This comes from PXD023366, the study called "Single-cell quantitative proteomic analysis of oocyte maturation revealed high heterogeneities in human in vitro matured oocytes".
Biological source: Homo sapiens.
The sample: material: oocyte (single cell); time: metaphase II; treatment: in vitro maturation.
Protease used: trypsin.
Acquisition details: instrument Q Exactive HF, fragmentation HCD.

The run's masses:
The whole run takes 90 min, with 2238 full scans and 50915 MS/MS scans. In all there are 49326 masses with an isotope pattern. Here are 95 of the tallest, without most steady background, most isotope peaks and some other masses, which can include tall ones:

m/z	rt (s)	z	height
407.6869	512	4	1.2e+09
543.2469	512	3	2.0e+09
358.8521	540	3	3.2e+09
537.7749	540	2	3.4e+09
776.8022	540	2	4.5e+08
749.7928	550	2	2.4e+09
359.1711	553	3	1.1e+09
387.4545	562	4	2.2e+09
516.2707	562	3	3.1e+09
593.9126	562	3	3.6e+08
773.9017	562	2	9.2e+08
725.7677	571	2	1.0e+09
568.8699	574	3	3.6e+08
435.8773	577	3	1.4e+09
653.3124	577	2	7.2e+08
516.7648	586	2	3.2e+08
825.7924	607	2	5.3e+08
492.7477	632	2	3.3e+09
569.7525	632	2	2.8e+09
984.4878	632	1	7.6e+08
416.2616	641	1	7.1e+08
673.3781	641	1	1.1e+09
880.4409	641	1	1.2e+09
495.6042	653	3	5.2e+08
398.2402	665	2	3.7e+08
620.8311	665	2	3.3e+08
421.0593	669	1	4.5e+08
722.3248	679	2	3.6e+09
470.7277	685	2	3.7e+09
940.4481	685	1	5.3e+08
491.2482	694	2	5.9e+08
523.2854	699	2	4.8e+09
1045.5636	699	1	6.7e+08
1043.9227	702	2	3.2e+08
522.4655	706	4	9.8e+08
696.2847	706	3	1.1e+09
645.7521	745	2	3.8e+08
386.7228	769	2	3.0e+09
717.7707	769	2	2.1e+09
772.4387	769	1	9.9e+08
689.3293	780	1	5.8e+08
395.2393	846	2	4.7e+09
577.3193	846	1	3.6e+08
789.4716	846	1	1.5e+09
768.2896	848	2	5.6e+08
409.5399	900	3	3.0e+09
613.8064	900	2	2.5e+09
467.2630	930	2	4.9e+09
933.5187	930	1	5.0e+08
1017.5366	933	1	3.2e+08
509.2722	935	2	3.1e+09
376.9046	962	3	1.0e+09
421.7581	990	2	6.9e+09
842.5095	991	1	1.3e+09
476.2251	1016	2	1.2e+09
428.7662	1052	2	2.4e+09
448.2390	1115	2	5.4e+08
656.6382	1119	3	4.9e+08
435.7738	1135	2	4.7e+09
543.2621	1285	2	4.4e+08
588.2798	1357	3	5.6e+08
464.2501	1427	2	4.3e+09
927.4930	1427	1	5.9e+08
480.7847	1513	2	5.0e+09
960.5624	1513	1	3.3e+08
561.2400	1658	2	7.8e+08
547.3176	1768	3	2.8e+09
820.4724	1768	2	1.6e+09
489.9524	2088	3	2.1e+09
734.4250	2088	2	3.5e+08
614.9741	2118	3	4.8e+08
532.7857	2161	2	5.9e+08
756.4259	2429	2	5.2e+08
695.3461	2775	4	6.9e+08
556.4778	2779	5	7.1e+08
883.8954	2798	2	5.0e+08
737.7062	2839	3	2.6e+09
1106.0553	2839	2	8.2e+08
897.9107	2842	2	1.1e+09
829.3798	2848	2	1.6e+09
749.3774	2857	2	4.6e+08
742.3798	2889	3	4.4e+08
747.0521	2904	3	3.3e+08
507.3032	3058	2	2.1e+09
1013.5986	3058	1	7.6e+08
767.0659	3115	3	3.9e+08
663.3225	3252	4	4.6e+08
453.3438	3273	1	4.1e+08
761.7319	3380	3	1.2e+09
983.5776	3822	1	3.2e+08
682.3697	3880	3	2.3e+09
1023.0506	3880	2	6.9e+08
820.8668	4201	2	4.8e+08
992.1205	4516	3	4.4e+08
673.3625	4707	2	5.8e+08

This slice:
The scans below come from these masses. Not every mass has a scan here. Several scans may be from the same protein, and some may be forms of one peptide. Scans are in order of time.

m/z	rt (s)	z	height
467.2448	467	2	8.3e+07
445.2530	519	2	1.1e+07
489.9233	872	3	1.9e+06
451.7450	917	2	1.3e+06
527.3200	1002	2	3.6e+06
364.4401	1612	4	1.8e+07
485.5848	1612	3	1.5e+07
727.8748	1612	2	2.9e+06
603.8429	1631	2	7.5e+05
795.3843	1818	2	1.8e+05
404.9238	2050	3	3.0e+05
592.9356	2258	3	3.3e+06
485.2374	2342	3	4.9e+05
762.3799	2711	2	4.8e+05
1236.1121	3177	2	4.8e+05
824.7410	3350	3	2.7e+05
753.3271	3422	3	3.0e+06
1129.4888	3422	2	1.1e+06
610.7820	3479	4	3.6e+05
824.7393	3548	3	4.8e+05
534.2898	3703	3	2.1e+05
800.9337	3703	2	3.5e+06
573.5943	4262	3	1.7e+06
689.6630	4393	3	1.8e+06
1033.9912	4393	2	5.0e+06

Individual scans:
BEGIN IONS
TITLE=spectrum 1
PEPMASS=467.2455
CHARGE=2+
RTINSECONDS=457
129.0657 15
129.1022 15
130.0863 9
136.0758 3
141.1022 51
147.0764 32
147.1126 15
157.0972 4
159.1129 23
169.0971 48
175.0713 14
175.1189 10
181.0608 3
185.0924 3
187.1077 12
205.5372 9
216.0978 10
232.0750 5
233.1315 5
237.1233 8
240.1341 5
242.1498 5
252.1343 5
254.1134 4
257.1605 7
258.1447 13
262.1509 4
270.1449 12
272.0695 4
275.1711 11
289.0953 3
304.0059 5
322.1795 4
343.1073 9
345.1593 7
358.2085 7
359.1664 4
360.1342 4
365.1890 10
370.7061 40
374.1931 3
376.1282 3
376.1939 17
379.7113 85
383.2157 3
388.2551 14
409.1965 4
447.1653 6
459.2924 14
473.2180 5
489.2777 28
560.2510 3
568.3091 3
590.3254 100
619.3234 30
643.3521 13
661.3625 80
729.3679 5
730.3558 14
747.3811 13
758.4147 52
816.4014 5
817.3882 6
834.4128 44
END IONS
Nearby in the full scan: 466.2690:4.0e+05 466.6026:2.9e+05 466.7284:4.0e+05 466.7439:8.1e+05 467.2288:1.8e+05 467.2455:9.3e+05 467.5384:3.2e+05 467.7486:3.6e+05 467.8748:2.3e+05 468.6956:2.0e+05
Peak assignments:
  169.0971 b2-H2O
  834.4128 y7
  619.3234 y5
  159.1129 a2
  129.1022 y1-H2O
  147.1126 y1
  730.3558 y6-NH3
  459.2924 y4
  388.2551 y3
  747.3811 y6
  258.1447 y2-NH3
  187.1077 b2
  275.1711 y2
  130.0863 y1-NH3
  345.1593 int(C(cam)AL)
  257.1605 y2-H2O
  817.3882 y7-NH3
  447.1653 int(SQC(cam)A)
  473.2180 int(QC(cam)AL)
  816.4014 y7-H2O
  360.1342 int(QC(cam)A)
  409.1965 y7-NH3++
  376.1282 int(SQC(cam))
  374.1931 y6++
Possible identities:
1. VSQC(cam)ALQK - secure
From: NACHT, LRR and PYD domains-containing protein 5 (NLRP5, P59047)

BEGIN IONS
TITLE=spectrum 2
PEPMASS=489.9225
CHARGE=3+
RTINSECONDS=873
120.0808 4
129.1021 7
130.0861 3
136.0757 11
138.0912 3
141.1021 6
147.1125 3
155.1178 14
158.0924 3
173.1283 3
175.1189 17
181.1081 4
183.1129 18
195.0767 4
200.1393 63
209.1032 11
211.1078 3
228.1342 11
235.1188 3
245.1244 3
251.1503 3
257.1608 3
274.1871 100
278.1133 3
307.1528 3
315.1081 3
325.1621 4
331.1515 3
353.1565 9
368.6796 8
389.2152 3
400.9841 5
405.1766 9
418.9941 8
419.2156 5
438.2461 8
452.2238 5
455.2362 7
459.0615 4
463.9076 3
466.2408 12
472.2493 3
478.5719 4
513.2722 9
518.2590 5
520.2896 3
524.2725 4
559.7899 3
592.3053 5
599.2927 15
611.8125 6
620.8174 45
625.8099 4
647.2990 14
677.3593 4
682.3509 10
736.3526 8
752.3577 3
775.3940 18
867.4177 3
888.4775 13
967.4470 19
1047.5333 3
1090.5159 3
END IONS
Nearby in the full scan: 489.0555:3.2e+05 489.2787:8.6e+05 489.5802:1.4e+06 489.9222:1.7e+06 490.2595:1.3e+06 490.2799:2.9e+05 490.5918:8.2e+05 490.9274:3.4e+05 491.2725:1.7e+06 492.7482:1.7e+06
Peak assignments:
  274.1871 y2
  200.1393 a2
  620.8174 y11++
  775.3940 y6
  175.1189 y1
  647.2990 y5
  888.4775 y7
  228.1342 b2
  513.2722 y8++
  353.1565 int(GGTH)
  611.8125 y11-H2O++
  518.2590 y4
  592.3053 y10++
  677.3593 y12++
  257.1608 a3
  389.2152 y3
  251.1503 int(HL)
  158.0924 y1-NH3
  211.1078 b2-NH3
Possible identities:
1. NLGGTHLKEEDVR - secure
From: NACHT, LRR and PYD domains-containing protein 5 (NLRP5, P59047)

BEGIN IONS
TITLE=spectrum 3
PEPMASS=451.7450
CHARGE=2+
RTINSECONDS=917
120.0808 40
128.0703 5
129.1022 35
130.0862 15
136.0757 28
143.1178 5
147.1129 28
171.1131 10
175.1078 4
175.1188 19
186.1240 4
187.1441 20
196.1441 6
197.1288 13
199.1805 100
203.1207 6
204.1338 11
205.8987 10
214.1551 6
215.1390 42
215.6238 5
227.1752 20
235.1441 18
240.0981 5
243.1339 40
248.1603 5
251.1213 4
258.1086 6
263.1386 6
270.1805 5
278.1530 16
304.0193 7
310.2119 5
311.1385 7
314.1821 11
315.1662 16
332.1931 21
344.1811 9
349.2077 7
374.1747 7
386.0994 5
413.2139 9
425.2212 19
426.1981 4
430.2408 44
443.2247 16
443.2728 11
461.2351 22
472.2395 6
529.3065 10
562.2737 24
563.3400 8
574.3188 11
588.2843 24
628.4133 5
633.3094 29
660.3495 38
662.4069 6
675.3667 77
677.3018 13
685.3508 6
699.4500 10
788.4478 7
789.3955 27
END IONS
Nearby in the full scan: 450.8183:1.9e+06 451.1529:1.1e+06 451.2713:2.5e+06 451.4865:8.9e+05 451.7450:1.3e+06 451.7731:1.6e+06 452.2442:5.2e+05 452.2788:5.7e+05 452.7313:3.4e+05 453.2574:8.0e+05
Peak assignments:
  430.2408 y4
  215.1390 a2
  243.1339 b2
  660.3495 y6
  789.3955 y7
  175.1188 y1
  443.2247 precursor-NH3++
  529.3065 y5
  413.2139 y4-NH3
  374.1747 b3
  215.6238 y4++
Possible identities:
1. LEMVPASR - favoured

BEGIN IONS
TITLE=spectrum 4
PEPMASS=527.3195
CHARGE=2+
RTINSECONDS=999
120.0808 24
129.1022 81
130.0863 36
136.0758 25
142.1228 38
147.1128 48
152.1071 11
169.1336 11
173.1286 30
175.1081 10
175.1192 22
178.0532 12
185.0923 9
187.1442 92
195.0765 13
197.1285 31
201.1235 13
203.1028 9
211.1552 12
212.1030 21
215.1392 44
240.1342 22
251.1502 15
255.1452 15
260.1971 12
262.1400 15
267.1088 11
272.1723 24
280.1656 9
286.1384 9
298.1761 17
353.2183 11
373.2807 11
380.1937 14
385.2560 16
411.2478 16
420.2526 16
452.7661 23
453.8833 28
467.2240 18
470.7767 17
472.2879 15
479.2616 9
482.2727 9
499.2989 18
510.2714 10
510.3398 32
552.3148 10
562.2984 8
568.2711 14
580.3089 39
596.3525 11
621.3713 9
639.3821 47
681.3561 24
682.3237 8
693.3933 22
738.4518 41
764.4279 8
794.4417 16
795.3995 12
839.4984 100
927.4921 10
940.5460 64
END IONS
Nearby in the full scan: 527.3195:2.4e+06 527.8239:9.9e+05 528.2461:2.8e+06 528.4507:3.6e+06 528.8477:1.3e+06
Peak assignments:
  839.4984 y7
  187.1442 a2
  129.1022 y1-H2O
  940.5460 y8
  147.1128 y1
  639.3821 y5
  215.1392 b2
  738.4518 y6
  130.0863 y1-NH3
  510.3398 y4
  197.1285 b2-H2O
  173.1286 int(TV-CO)
  681.3561 b6
  467.2240 int(TVEH)
  298.1761 b3-H2O
  470.7767 y8++
  411.2478 y7-H2O++
  794.4417 b7
  420.2526 y7++
  251.1502 int(HL)
  380.1937 int(EHL)
  201.1235 int(TV)
  260.1971 y2
  267.1088 int(EH)
  373.2807 y3
  175.1081 int(TT-CO)
  185.0923 int(TT-H2O)
  621.3713 y5-H2O
  479.2616 int(VEHL)
  203.1028 int(TT)
Possible identities:
1. ITTVEHLLK - secure
From: Growth/differentiation factor 9 (GDF9, O60383)

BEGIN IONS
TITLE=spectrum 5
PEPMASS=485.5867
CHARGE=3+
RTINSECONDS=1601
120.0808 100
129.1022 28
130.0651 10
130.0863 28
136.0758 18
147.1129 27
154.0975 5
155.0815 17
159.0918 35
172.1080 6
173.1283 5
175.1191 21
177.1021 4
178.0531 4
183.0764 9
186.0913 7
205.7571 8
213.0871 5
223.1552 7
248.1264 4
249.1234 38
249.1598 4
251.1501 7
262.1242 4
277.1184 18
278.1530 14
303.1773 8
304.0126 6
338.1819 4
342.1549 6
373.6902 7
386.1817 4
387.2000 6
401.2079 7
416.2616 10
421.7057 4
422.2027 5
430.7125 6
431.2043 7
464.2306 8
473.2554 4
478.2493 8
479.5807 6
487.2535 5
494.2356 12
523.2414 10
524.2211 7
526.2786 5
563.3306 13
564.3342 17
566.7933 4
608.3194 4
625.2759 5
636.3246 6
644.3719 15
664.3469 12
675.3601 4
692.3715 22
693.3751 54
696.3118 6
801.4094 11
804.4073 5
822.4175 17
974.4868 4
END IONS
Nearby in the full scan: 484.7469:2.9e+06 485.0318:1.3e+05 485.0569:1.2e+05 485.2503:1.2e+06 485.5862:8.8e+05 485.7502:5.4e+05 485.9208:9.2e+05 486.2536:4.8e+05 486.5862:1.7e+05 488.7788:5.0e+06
Peak assignments:
  120.0808 F immonium
  159.0918 W immonium
  129.1022 y1-H2O
  130.0863 y1-NH3
  147.1129 y1
  278.1530 y2
  664.3469 y5
  801.4094 y6
  523.2414 b5-H2O
  183.0764 b2-NH3
  464.2306 y3
  401.2079 y6++
  524.2211 b5-NH3
  251.1501 int(HI)
  223.1552 int(HI-CO)
  431.2043 b8-NH3++
  430.7125 b8-H2O++
  342.1549 int(GFH)
  172.1080 a2
  479.5807 precursor-H2O+++
  636.3246 b6-H2O
  387.2000 b7-H2O++
  526.2786 y8++
  487.2535 b9-H2O++
  338.1819 int(IHS)
  262.1242 b5-H2O++
  386.1817 b4-H2O
  974.4868 b9-NH3
Possible identities:
1. QAGFHIHSLWMK - secure
From: NACHT, LRR and PYD domains-containing protein 5 (NLRP5, P59047)

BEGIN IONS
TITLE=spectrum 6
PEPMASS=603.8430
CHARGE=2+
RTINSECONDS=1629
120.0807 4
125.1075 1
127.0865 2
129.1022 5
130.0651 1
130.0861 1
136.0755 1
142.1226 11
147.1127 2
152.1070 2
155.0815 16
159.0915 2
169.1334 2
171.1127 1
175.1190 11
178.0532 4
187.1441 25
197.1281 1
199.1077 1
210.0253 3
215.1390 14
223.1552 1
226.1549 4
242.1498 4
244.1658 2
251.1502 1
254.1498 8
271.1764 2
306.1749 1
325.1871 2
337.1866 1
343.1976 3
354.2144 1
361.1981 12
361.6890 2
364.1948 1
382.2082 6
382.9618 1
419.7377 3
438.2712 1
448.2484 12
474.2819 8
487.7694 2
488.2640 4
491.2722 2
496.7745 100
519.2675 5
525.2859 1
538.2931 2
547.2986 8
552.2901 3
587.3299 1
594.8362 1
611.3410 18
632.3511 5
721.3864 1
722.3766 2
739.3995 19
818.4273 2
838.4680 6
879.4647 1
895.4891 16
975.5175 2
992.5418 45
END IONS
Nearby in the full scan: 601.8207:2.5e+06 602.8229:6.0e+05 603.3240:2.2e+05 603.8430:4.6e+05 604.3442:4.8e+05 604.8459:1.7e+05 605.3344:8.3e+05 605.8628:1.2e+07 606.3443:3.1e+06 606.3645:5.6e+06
Peak assignments:
  496.7745 y8++
  992.5418 y8
  187.1441 a2
  739.3995 y5
  611.3410 y4
  155.0815 int(PG)
  895.4891 y7
  215.1390 b2
  361.1981 y2
  448.2484 y7++
  175.1190 y1
  254.1498 int(PGV)
  474.2819 y3
  547.2986 y9++
  382.2082 int(PGVQ)
  838.4680 y6
  519.2675 int(PGVQH)
  632.3511 int(PGVQHL)
  488.2640 y8-NH3++
  419.7377 y6++
  127.0865 int(PG-CO)
  722.3766 y5-NH3
  361.6890 y5-NH3++
  975.5175 y8-NH3
  538.2931 y9-H2O++
  159.0915 W immonium
  199.1077 int(TP)
  251.1502 int(HL)
  171.1127 int(TP-CO)
  197.1281 b2-H2O
  594.8362 precursor-H2O++
  223.1552 int(HL-CO)
Possible identities:
1. ITPGVQHLWR - secure
From: NACHT, LRR and PYD domains-containing protein 5 (NLRP5, P59047)

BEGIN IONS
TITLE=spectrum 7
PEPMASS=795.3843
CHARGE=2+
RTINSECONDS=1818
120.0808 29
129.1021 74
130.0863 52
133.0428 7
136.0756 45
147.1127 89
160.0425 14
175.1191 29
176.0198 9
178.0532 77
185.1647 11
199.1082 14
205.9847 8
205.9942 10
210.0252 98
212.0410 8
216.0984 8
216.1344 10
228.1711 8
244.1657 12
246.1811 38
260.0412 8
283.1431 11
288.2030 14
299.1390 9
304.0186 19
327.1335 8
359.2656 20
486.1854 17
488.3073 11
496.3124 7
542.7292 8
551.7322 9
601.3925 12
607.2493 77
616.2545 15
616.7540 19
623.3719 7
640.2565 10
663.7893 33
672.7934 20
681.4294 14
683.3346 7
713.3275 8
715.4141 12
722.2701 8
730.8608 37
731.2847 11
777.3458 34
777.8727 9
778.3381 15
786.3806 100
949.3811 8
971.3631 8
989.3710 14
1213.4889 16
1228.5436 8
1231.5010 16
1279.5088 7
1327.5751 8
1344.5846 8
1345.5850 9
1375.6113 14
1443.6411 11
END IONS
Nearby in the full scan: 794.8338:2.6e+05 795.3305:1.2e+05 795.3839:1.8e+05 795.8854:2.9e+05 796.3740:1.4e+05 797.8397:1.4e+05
Peak assignments:
  786.3806 precursor-H2O++
  147.1127 y1
  607.2493 b10-H2O++
  129.1021 y1-H2O
  130.0863 y1-NH3
  246.1811 y2
  730.8608 y12++
  663.7893 b11-H2O++
  359.2656 y3
  672.7934 b11++
  616.7540 b10++ isotope
  486.1854 b8-H2O++
  1213.4889 b10-H2O
  1231.5010 b10
  616.2545 b10++
  989.3710 b8
  199.1082 a2
  601.3925 y5
  1443.6411 b12
  488.3073 y4
  551.7322 b9++
  1345.5850 b11 isotope
  713.3275 b12-H2O++
  1344.5846 b11
  971.3631 b8-H2O
  228.1711 y2-H2O
  542.7292 b9-H2O++
  133.0428 C(cam) immonium
Possible identities:
1. EPSC(cam)HLQDLELVK with a sodium ion in place of a proton (+21.982 Da) (unlocalised) - probable
From: NACHT, LRR and PYD domains-containing protein 5 (NLRP5, P59047)

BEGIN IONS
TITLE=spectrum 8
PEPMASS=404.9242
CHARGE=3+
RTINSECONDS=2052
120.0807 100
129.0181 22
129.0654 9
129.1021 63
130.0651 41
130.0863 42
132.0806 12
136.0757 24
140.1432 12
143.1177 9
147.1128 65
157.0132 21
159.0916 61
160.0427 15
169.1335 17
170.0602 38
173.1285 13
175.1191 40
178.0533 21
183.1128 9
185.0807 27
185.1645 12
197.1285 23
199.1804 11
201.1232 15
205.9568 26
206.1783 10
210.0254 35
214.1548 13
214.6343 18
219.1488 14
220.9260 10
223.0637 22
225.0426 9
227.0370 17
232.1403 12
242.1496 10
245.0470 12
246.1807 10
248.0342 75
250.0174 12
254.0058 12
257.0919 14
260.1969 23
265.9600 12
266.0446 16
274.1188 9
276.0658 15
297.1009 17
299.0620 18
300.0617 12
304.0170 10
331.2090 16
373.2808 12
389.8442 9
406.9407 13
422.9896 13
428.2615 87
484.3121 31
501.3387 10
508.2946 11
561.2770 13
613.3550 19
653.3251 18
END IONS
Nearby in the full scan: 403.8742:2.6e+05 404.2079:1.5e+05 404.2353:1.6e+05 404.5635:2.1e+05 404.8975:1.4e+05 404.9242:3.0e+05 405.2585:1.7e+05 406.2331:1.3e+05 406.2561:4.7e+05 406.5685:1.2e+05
Peak assignments:
  147.1128 y1
  129.1021 y1-H2O
  130.0863 y1-NH3
  484.3121 b4
  260.1969 y2
  613.3550 b5
  169.1335 b3-H2O++
  373.2808 y3
  501.3387 y4
Possible identities:
1. KLLEEVQLLK - secure
From: NACHT, LRR and PYD domains-containing protein 5 (NLRP5, P59047)

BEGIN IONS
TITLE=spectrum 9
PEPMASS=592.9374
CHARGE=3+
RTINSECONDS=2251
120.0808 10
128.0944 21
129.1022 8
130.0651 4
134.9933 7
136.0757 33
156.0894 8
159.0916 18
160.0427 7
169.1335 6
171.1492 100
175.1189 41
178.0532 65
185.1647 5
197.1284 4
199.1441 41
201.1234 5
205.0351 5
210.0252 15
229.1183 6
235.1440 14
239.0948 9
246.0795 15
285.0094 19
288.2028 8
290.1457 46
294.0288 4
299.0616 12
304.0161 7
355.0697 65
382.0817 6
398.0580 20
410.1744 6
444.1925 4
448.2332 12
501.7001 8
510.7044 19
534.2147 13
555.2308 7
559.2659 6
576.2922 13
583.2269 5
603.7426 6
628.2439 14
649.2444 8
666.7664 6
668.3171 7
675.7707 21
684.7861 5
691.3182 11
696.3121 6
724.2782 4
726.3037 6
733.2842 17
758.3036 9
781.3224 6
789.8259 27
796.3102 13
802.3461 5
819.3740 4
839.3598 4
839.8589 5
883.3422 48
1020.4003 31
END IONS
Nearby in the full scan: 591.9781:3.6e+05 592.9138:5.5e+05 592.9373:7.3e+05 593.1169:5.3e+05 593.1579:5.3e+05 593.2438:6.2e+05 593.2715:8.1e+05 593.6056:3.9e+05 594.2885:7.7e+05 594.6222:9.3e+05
Peak assignments:
  171.1492 a2
  883.3422 y7
  290.1457 y2
  199.1441 b2
  175.1189 y1
  1020.4003 y8
  789.8259 y13++
  675.7707 y11++
  510.7044 y8++
  159.0916 W immonium
  733.2842 y12++
  534.2147 y4
  796.3102 y6
  120.0808 F immonium
  649.2444 y5
  501.7001 y8-H2O++
  229.1183 int(ID)
  603.7426 y9++
  666.7664 y11-H2O++
  839.8589 y14++ isotope
  201.1234 int(ID-CO)
  839.3598 y14++
  724.2782 y12-H2O++
Possible identities:
1. VVIDGSWHSFDEDDR - probable
From: NACHT, LRR and PYD domains-containing protein 5 (NLRP5, P59047)

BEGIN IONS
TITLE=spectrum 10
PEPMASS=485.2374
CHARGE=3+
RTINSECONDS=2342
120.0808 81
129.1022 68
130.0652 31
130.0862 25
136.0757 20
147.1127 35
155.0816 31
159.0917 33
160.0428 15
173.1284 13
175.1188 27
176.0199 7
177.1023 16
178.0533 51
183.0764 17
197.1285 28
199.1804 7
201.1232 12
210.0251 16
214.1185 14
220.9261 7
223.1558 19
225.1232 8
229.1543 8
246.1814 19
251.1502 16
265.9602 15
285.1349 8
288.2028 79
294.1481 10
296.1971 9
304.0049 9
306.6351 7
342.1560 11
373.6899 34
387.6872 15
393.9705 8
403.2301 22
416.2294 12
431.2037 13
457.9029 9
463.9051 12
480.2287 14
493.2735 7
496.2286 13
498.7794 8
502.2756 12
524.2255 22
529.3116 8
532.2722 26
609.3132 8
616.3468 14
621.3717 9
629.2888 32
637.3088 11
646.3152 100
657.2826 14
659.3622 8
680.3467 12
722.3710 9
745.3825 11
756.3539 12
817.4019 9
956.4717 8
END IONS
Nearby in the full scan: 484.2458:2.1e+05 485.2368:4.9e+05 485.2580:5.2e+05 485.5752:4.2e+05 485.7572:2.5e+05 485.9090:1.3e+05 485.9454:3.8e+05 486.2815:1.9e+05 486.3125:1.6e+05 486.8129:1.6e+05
Peak assignments:
  120.0808 F immonium
  129.1022 y1-H2O
  147.1127 y1
  159.0917 W immonium
  155.0816 a2
  130.0862 y1-NH3
  524.2255 b5
  183.0764 b2
  387.6872 b7++
  480.2287 y3
  616.3468 y5-CH4SO
  496.2286 a5
  431.2037 b8++
  416.2294 y3-CH4SO
  463.9051 precursor-CH4SO+++
  756.3539 b7-H2O
  680.3467 y5
  637.3088 b6
  342.1560 int(GFH)
  294.1481 y2
  817.4019 y6
  956.4717 b9-H2O
  529.3116 y4-CH4SO
  609.3132 a6
Possible identities:
1. (pyro)-QAGFHIHSLWM(ox)K - probable
From: NACHT, LRR and PYD domains-containing protein 5 (NLRP5, P59047)

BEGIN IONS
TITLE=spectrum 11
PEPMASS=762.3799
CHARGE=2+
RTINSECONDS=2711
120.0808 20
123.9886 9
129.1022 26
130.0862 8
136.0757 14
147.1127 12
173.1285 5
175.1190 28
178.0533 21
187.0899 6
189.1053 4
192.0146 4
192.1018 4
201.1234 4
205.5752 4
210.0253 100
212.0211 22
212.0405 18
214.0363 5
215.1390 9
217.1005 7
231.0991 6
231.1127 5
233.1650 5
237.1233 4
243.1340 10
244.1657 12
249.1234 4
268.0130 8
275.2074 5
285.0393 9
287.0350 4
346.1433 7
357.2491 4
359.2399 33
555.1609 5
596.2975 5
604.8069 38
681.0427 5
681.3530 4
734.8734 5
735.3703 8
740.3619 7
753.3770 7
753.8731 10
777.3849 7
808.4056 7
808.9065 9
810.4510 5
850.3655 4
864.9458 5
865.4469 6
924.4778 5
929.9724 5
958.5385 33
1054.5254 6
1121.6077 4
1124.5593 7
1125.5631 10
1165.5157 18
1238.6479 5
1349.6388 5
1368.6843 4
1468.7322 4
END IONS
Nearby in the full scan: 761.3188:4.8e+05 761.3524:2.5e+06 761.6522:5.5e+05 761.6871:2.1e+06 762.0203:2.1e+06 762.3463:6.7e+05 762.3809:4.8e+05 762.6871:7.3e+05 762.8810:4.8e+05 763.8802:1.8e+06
Peak assignments: nothing assigned
Possible identities: unknown

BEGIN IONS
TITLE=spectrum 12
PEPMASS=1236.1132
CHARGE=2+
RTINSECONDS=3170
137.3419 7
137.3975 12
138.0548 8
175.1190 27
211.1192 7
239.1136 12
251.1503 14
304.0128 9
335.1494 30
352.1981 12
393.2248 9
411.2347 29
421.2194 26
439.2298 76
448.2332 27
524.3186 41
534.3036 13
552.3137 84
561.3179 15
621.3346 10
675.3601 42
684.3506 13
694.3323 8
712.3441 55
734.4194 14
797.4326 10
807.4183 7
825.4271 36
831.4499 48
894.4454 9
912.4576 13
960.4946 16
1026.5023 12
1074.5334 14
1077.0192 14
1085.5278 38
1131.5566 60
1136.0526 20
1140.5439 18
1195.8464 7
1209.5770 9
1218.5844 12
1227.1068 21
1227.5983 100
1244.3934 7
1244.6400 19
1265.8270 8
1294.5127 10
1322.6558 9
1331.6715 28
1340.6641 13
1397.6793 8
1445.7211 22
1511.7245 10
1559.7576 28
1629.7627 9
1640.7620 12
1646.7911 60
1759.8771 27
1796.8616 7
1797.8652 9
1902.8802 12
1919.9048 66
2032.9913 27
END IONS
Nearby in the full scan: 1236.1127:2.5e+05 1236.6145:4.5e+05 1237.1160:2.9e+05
Peak assignments:
  552.3137 b5
  439.2298 b4
  1919.9048 y17
  1131.5566 y10
  1646.7911 y15
  712.3441 b6
  831.4499 y7
  675.3601 y5
  524.3186 a5
  1085.5278 y19++
  825.4271 b7
  335.1494 y2
  411.2347 a4
  1559.7576 y14
  1331.6715 y12
  1759.8771 y16
  448.2332 y3
  2032.9913 y18
  175.1190 y1
  421.2194 b4-H2O
  1445.7211 y13
  1227.1068 precursor-H2O++
  1136.0526 y20++
  1244.6400 y11
  1140.5439 b10
  960.4946 y8
  561.3179 y4
  251.1503 int(HL)
  1077.0192 y19-NH3++
  1074.5334 y9
  1340.6641 b12
  684.3506 a6
  534.3036 b5-H2O
  912.4576 b8
  352.1981 int(LTH)
  1026.5023 b9
  1902.8802 y17-NH3
  239.1136 int(TH)
  1640.7620 b15
  797.4326 a7
  1511.7245 b14
  894.4454 b8-H2O
  1322.6558 b12-H2O
  1797.8652 b17 isotope
  1629.7627 y15-NH3
  1209.5770 b11-H2O
  1397.6793 b13
  694.3323 b6-H2O
  807.4183 b7-H2O
  1796.8616 b17
  211.1192 int(TH-CO)
Possible identities:
1. SLTHLC(cam)LSNNSLGNEGVNLLC(cam)R - secure
From: NACHT, LRR and PYD domains-containing protein 5 (NLRP5, P59047)

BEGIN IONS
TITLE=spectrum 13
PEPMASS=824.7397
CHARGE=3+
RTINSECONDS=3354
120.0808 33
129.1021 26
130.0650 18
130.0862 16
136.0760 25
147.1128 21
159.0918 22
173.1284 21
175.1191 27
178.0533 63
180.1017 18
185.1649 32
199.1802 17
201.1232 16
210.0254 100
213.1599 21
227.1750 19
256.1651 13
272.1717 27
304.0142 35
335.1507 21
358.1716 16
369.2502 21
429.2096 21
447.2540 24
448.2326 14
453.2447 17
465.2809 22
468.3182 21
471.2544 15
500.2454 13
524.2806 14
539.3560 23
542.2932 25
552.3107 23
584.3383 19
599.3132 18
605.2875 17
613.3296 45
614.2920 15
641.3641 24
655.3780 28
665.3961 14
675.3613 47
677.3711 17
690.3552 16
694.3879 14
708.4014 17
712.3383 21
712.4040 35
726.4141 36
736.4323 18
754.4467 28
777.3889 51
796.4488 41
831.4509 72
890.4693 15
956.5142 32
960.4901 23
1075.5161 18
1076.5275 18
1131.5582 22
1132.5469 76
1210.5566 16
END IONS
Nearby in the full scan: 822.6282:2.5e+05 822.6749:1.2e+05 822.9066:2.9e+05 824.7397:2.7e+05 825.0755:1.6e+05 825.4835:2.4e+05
Compared with scan 12, this peptide measures about 0.99 Da heavier. Shared peaks include that scan's b5, b6, y1, y2, y3, y5, y7 and y8. Shifted by that mass: that scan's y9 to 1075.5161, y10 to 1132.5469.
Peak assignments:
  1132.5469 y10
  831.4509 y7
  675.3613 y5
  175.1191 y1
  960.4901 y8
  552.3107 b5
  465.2809 int(LTHL)
  429.2096 int(LSNN)
  335.1507 y2
  712.3383 b6
  173.1284 a2
  1076.5275 y9 isotope
  1075.5161 y9
  605.2875 b11-H2O++
  1210.5566 b11-NH3
  201.1232 b2
  614.2920 b11++
  448.2326 y3
Possible identities:
1. SLTHLC(cam)LSNNSLGN(deam)EGVNLLC(cam)R - secure
From: NACHT, LRR and PYD domains-containing protein 5 (NLRP5, P59047)

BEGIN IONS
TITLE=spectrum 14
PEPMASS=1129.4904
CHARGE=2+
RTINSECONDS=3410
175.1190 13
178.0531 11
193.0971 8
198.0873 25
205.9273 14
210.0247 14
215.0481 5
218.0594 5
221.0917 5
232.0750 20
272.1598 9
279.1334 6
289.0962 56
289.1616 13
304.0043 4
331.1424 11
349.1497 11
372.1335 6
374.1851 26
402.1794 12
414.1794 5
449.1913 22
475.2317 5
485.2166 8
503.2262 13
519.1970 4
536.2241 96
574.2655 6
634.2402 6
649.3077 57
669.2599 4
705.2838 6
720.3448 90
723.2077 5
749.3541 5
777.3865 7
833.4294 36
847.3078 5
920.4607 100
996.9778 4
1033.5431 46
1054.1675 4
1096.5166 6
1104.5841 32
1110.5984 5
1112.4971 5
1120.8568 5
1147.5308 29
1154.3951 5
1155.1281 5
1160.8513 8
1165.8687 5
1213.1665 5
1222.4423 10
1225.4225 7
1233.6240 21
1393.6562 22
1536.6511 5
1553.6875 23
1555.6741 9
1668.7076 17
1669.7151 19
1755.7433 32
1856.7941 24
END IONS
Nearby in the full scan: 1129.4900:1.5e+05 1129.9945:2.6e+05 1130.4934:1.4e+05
Peak assignments:
  920.4607 y8
  536.2241 y4
  720.3448 y6
  649.3077 y5
  289.0962 b3
  1033.5431 y9
  833.4294 y7
  1104.5841 y10
  1755.7433 y15
  374.1851 a4
  1856.7941 y16
  1553.6875 y13
  449.1913 y3
  1393.6562 y12
  1233.6240 y11
  232.0750 b2
  1669.7151 y14 isotope
  1668.7076 y14
  289.1616 y2
  503.2262 b5
  175.1190 y1
  402.1794 b4
  331.1424 int(C(cam)GL)
  272.1598 int(GLT)
  485.2166 b5-H2O
  1225.4225 b11
  705.2838 b7
  475.2317 a5
  847.3078 b8-H2O
  1536.6511 y13-NH3
  218.0594 int(C(cam)G)
  1154.3951 b10
  519.1970 y4-NH3
Possible identities:
1. AC(cam)GLTSDC(cam)C(cam)EALSLALSC(cam)NR - secure
From: NACHT, LRR and PYD domains-containing protein 5 (NLRP5, P59047)

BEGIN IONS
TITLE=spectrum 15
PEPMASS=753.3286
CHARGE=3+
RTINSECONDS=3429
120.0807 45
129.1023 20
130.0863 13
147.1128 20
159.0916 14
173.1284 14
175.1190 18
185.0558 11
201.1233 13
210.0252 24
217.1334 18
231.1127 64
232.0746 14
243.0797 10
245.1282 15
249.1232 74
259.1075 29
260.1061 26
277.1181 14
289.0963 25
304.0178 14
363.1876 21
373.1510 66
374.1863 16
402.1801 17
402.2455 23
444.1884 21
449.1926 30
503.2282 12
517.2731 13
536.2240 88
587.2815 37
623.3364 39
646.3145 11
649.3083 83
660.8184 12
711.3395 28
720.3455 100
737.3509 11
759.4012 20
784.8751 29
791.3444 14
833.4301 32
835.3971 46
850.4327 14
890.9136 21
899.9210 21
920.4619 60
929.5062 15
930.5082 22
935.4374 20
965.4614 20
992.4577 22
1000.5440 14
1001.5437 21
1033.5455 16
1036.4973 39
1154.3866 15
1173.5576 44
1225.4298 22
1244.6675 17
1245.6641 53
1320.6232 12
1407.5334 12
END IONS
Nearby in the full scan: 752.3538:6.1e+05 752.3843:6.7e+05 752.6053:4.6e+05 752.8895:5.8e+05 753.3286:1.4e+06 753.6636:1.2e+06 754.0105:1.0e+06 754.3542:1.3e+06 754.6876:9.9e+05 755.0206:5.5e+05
Same neutral mass as scan 14, at another charge and at about the same time. The peaks in common include that scan's y1, y3, y4, y5, y6, y7, y8 and y9.
Peak assignments:
  720.3455 y6
  536.2240 y4
  649.3083 y5
  920.4619 y8
  833.4301 y7
  449.1926 y3
  260.1061 y4-NH3++
  289.0963 b3
  1225.4298 b11
  175.1190 y1
  402.1801 b4
  374.1863 a4
  1033.5455 y9
  1154.3866 b10
  232.0746 b2
  517.2731 y9++
  1407.5334 b13-H2O
  503.2282 b5
Possible identities:
1. AC(cam)GLTSDC(cam)C(cam)EALSLALSC(cam)NR - secure
From: NACHT, LRR and PYD domains-containing protein 5 (NLRP5, P59047)

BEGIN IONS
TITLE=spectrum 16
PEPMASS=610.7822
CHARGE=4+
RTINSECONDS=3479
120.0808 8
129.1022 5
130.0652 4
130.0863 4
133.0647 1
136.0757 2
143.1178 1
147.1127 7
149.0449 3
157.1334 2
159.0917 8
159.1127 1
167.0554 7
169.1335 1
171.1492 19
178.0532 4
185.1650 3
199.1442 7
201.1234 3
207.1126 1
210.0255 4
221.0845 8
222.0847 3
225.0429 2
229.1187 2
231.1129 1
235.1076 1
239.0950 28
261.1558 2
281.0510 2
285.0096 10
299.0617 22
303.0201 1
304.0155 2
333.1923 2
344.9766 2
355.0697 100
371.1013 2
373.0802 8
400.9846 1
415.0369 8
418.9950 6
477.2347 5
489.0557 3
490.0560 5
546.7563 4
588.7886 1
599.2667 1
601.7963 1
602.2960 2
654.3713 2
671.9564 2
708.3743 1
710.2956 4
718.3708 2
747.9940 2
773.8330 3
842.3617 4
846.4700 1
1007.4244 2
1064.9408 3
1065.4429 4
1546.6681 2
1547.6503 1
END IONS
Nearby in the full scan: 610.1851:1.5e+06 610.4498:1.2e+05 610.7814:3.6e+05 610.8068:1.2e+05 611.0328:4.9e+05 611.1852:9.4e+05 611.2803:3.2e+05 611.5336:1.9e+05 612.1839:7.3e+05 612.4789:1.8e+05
Relative to scan 9, the neutral mass is about 663.31 Da heavier. Shared peaks include scan 9's b2. Shifted by that mass, divided by the ion's charge: scan 9's y7 to 1546.6681 (y11 here), y8++ to 842.3617 (y12++ here), y11++ to 1007.4244 (y15++ here), y12++ to 1064.9408 (y16++ here).
Peak assignments:
  171.1492 a2
  159.0917 W immonium
  120.0808 F immonium
  199.1442 b2
  147.1127 y1
  129.1022 y1-H2O
  477.2347 y6++
  130.0863 y1-NH3
  1065.4429 y16++ isotope
  842.3617 y12++
  710.2956 y16+++
  1064.9408 y16++
  773.8330 y11++
  333.1923 y2
  747.9940 y17+++
  136.0757 Y immonium
  1007.4244 y15++
  671.9564 y15+++
  1546.6681 y11
  599.2667 y8++
Possible identities:
1. VVIDGSWHSFDEDDRYWWK - secure
From: NACHT, LRR and PYD domains-containing protein 5 (NLRP5, P59047)

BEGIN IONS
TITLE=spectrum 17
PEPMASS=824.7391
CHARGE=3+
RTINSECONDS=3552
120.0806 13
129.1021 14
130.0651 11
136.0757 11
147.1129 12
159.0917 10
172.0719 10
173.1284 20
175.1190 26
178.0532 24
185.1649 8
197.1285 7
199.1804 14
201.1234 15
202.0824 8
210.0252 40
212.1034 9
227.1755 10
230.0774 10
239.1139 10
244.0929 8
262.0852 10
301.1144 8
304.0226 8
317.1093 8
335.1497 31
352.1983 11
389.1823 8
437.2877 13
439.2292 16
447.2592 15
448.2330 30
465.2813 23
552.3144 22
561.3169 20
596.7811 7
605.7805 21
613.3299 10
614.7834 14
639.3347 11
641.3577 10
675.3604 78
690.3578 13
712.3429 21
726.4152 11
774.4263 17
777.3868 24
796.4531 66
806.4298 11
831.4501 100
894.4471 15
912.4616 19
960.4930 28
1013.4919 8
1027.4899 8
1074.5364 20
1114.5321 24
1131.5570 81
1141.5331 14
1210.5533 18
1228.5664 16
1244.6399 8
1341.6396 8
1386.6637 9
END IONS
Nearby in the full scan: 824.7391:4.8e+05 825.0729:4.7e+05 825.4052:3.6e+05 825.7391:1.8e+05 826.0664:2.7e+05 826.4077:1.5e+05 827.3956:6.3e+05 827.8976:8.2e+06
The same precursor as scan 13, but 3 min later. A modification may sit on another residue here, which would move the fragments between the two sites. Shared peaks include scan 13's b5, b6, y1, y2, y3, y5, y7 and y8.
Peak assignments:
  831.4501 y7
  1131.5570 y10
  675.3604 y5
  335.1497 y2
  448.2330 y3
  960.4930 y8
  175.1190 y1
  1114.5321 y10-NH3
  465.2813 int(LTHL)
  552.3144 b5
  605.7805 b11-H2O++
  712.3429 b6
  561.3169 y4
  1074.5364 y9
  173.1284 a2
  912.4616 b8
  1210.5533 b11-H2O
  774.4263 y6
  439.2292 b4
  1228.5664 b11
  201.1234 b2
  894.4471 b8-H2O
  614.7834 b11++
  199.1804 int(LL-CO)
  1141.5331 b10
  352.1983 int(LTH)
  172.0719 int(GN)
  227.1755 int(LL)
  230.0774 int(N(deam)N)
  239.1139 int(TH)
  1244.6399 y11
  244.0929 int(NE)
  202.0824 int(NS)
  317.1093 int(SN(deam)N)
  1341.6396 b12
  1027.4899 b9
  301.1144 int(GNE)
Possible identities:
1. SLTHLC(cam)LSN(deam)NSLGNEGVNLLC(cam)R - probable
2. SLTHLC(cam)LSNN(deam)SLGNEGVNLLC(cam)R - outside chance
These differ only in where the modification sits.
From: NACHT, LRR and PYD domains-containing protein 5 (NLRP5, P59047)

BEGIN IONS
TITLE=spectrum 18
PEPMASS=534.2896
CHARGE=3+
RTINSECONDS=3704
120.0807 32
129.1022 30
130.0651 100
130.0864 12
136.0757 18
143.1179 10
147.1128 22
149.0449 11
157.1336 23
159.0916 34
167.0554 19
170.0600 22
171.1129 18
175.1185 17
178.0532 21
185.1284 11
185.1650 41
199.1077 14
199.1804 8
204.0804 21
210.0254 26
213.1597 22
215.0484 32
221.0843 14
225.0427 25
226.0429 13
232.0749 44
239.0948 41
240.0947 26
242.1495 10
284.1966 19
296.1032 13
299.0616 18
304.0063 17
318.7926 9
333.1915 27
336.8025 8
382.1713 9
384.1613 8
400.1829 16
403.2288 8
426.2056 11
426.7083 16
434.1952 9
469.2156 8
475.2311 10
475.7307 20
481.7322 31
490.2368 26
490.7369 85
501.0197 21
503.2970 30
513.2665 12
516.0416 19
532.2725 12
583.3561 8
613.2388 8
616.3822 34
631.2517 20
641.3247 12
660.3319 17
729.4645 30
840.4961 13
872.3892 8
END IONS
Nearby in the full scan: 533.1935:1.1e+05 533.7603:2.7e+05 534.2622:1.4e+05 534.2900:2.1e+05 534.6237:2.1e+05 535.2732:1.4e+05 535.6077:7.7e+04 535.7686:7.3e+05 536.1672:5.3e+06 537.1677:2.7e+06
Peak assignments:
  232.0749 b2
  159.0916 W immonium
  616.3822 y5
  129.1022 y1-H2O
  503.2970 y4
  729.4645 y6
  333.1915 y2
  147.1128 y1
  204.0804 a2
  631.2517 b6
  284.1966 int(IIG)
  400.1829 int(PTSN)
  840.4961 y7-NH3
  513.2665 int(PTSNL)
  641.3247 int(PTSNLQ)
  130.0864 y1-NH3
  872.3892 b8
  613.2388 b6-H2O
Possible identities:
1. AC(cam)PTSNLQIIGLWK - secure
From: NACHT, LRR and PYD domains-containing protein 5 (NLRP5, P59047)

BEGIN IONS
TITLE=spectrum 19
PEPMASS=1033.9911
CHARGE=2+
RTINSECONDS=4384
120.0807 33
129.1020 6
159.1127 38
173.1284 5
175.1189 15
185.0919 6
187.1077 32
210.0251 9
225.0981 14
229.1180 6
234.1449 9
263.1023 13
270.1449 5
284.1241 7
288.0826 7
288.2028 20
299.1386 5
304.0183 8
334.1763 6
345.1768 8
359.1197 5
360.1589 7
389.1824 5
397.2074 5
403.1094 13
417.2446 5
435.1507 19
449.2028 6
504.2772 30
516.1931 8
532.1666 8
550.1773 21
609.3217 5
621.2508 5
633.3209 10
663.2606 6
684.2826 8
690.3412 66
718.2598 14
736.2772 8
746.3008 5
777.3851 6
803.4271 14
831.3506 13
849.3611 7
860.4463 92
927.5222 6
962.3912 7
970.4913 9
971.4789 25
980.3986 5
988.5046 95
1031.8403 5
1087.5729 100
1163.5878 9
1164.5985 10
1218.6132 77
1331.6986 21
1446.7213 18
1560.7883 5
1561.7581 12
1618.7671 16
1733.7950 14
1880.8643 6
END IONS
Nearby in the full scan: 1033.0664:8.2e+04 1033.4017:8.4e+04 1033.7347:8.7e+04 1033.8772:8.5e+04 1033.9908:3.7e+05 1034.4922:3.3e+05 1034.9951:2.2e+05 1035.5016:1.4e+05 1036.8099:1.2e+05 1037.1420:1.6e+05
Peak assignments:
  1087.5729 y10
  988.5046 y9
  860.4463 y8
  1218.6132 y11
  690.3412 y6
  159.1127 a2
  120.0807 F immonium
  187.1077 b2
  504.2772 y4
  971.4789 y9-NH3
  1331.6986 y12
  288.2028 y2
  435.1507 int(FDGD)
  1446.7213 y13
  1618.7671 y15
  175.1189 y1
  1733.7950 y16
  803.4271 y7
  403.1094 int(DGDD)
  263.1023 int(FD)
  831.3506 b8-H2O
  1561.7581 y14
  633.3209 y5
  970.4913 y9-H2O
  736.2772 b7
  849.3611 b8
  288.0826 int(DGD)
  360.1589 int(DLM)
  962.3912 b9-H2O
  449.2028 b4
  1880.8643 y17
  229.1180 int(DL)
  334.1763 b3
  417.2446 y3
  980.3986 b9
  621.2508 b6
Possible identities:
1. SVFDGDDLMVQGLGESELR - secure
From: NACHT, LRR and PYD domains-containing protein 5 (NLRP5, P59047)

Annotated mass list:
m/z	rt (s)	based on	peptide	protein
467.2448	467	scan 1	VSQC(cam)ALQK	NLRP5
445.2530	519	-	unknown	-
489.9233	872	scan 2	NLGGTHLKEEDVR	NLRP5
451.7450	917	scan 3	LEMVPASR (uncertain)	-
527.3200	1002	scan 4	ITTVEHLLK	GDF9
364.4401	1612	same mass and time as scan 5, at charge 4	QAGFHIHSLWMK	NLRP5
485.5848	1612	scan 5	QAGFHIHSLWMK	NLRP5
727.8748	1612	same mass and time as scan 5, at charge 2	QAGFHIHSLWMK	NLRP5
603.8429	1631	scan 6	ITPGVQHLWR	NLRP5
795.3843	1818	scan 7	EPSC(cam)HLQDLELVK and a sodium ion in place of a proton (+21.982 Da), position not fixed by the fragments	NLRP5
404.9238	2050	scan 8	KLLEEVQLLK	NLRP5
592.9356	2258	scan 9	VVIDGSWHSFDEDDR	NLRP5
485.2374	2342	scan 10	(pyro)-QAGFHIHSLWM(ox)K	NLRP5
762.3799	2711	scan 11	unknown	-
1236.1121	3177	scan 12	SLTHLC(cam)LSNNSLGNEGVNLLC(cam)R	NLRP5
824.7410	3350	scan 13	SLTHLC(cam)LSNNSLGN(deam)EGVNLLC(cam)R	NLRP5
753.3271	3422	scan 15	AC(cam)GLTSDC(cam)C(cam)EALSLALSC(cam)NR	NLRP5
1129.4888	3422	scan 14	AC(cam)GLTSDC(cam)C(cam)EALSLALSC(cam)NR	NLRP5
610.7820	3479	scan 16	VVIDGSWHSFDEDDRYWWK	NLRP5
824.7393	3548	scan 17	SLTHLC(cam)LSN(deam)NSLGNEGVNLLC(cam)R (site uncertain)	NLRP5
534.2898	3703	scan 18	AC(cam)PTSNLQIIGLWK	NLRP5
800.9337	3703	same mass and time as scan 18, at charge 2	AC(cam)PTSNLQIIGLWK	NLRP5
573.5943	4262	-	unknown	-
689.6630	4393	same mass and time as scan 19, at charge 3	SVFDGDDLMVQGLGESELR	NLRP5
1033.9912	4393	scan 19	SVFDGDDLMVQGLGESELR	NLRP5

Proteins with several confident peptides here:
- Scans 1, 2, 5, 6, 7, 8, 9, 10, 12, 13, 14, 15, 16, 17, 18 and 19: 12 peptides of NACHT, LRR and PYD domains-containing protein 5 (NLRP5, P59047). These scans cover residues 544-562, 623-634, 822-831, 843-855, 920-927, 952-973, 1034-1046, 1103-1122, 1147-1160, 1169-1178 and 1181-1199 of its 1200 residues.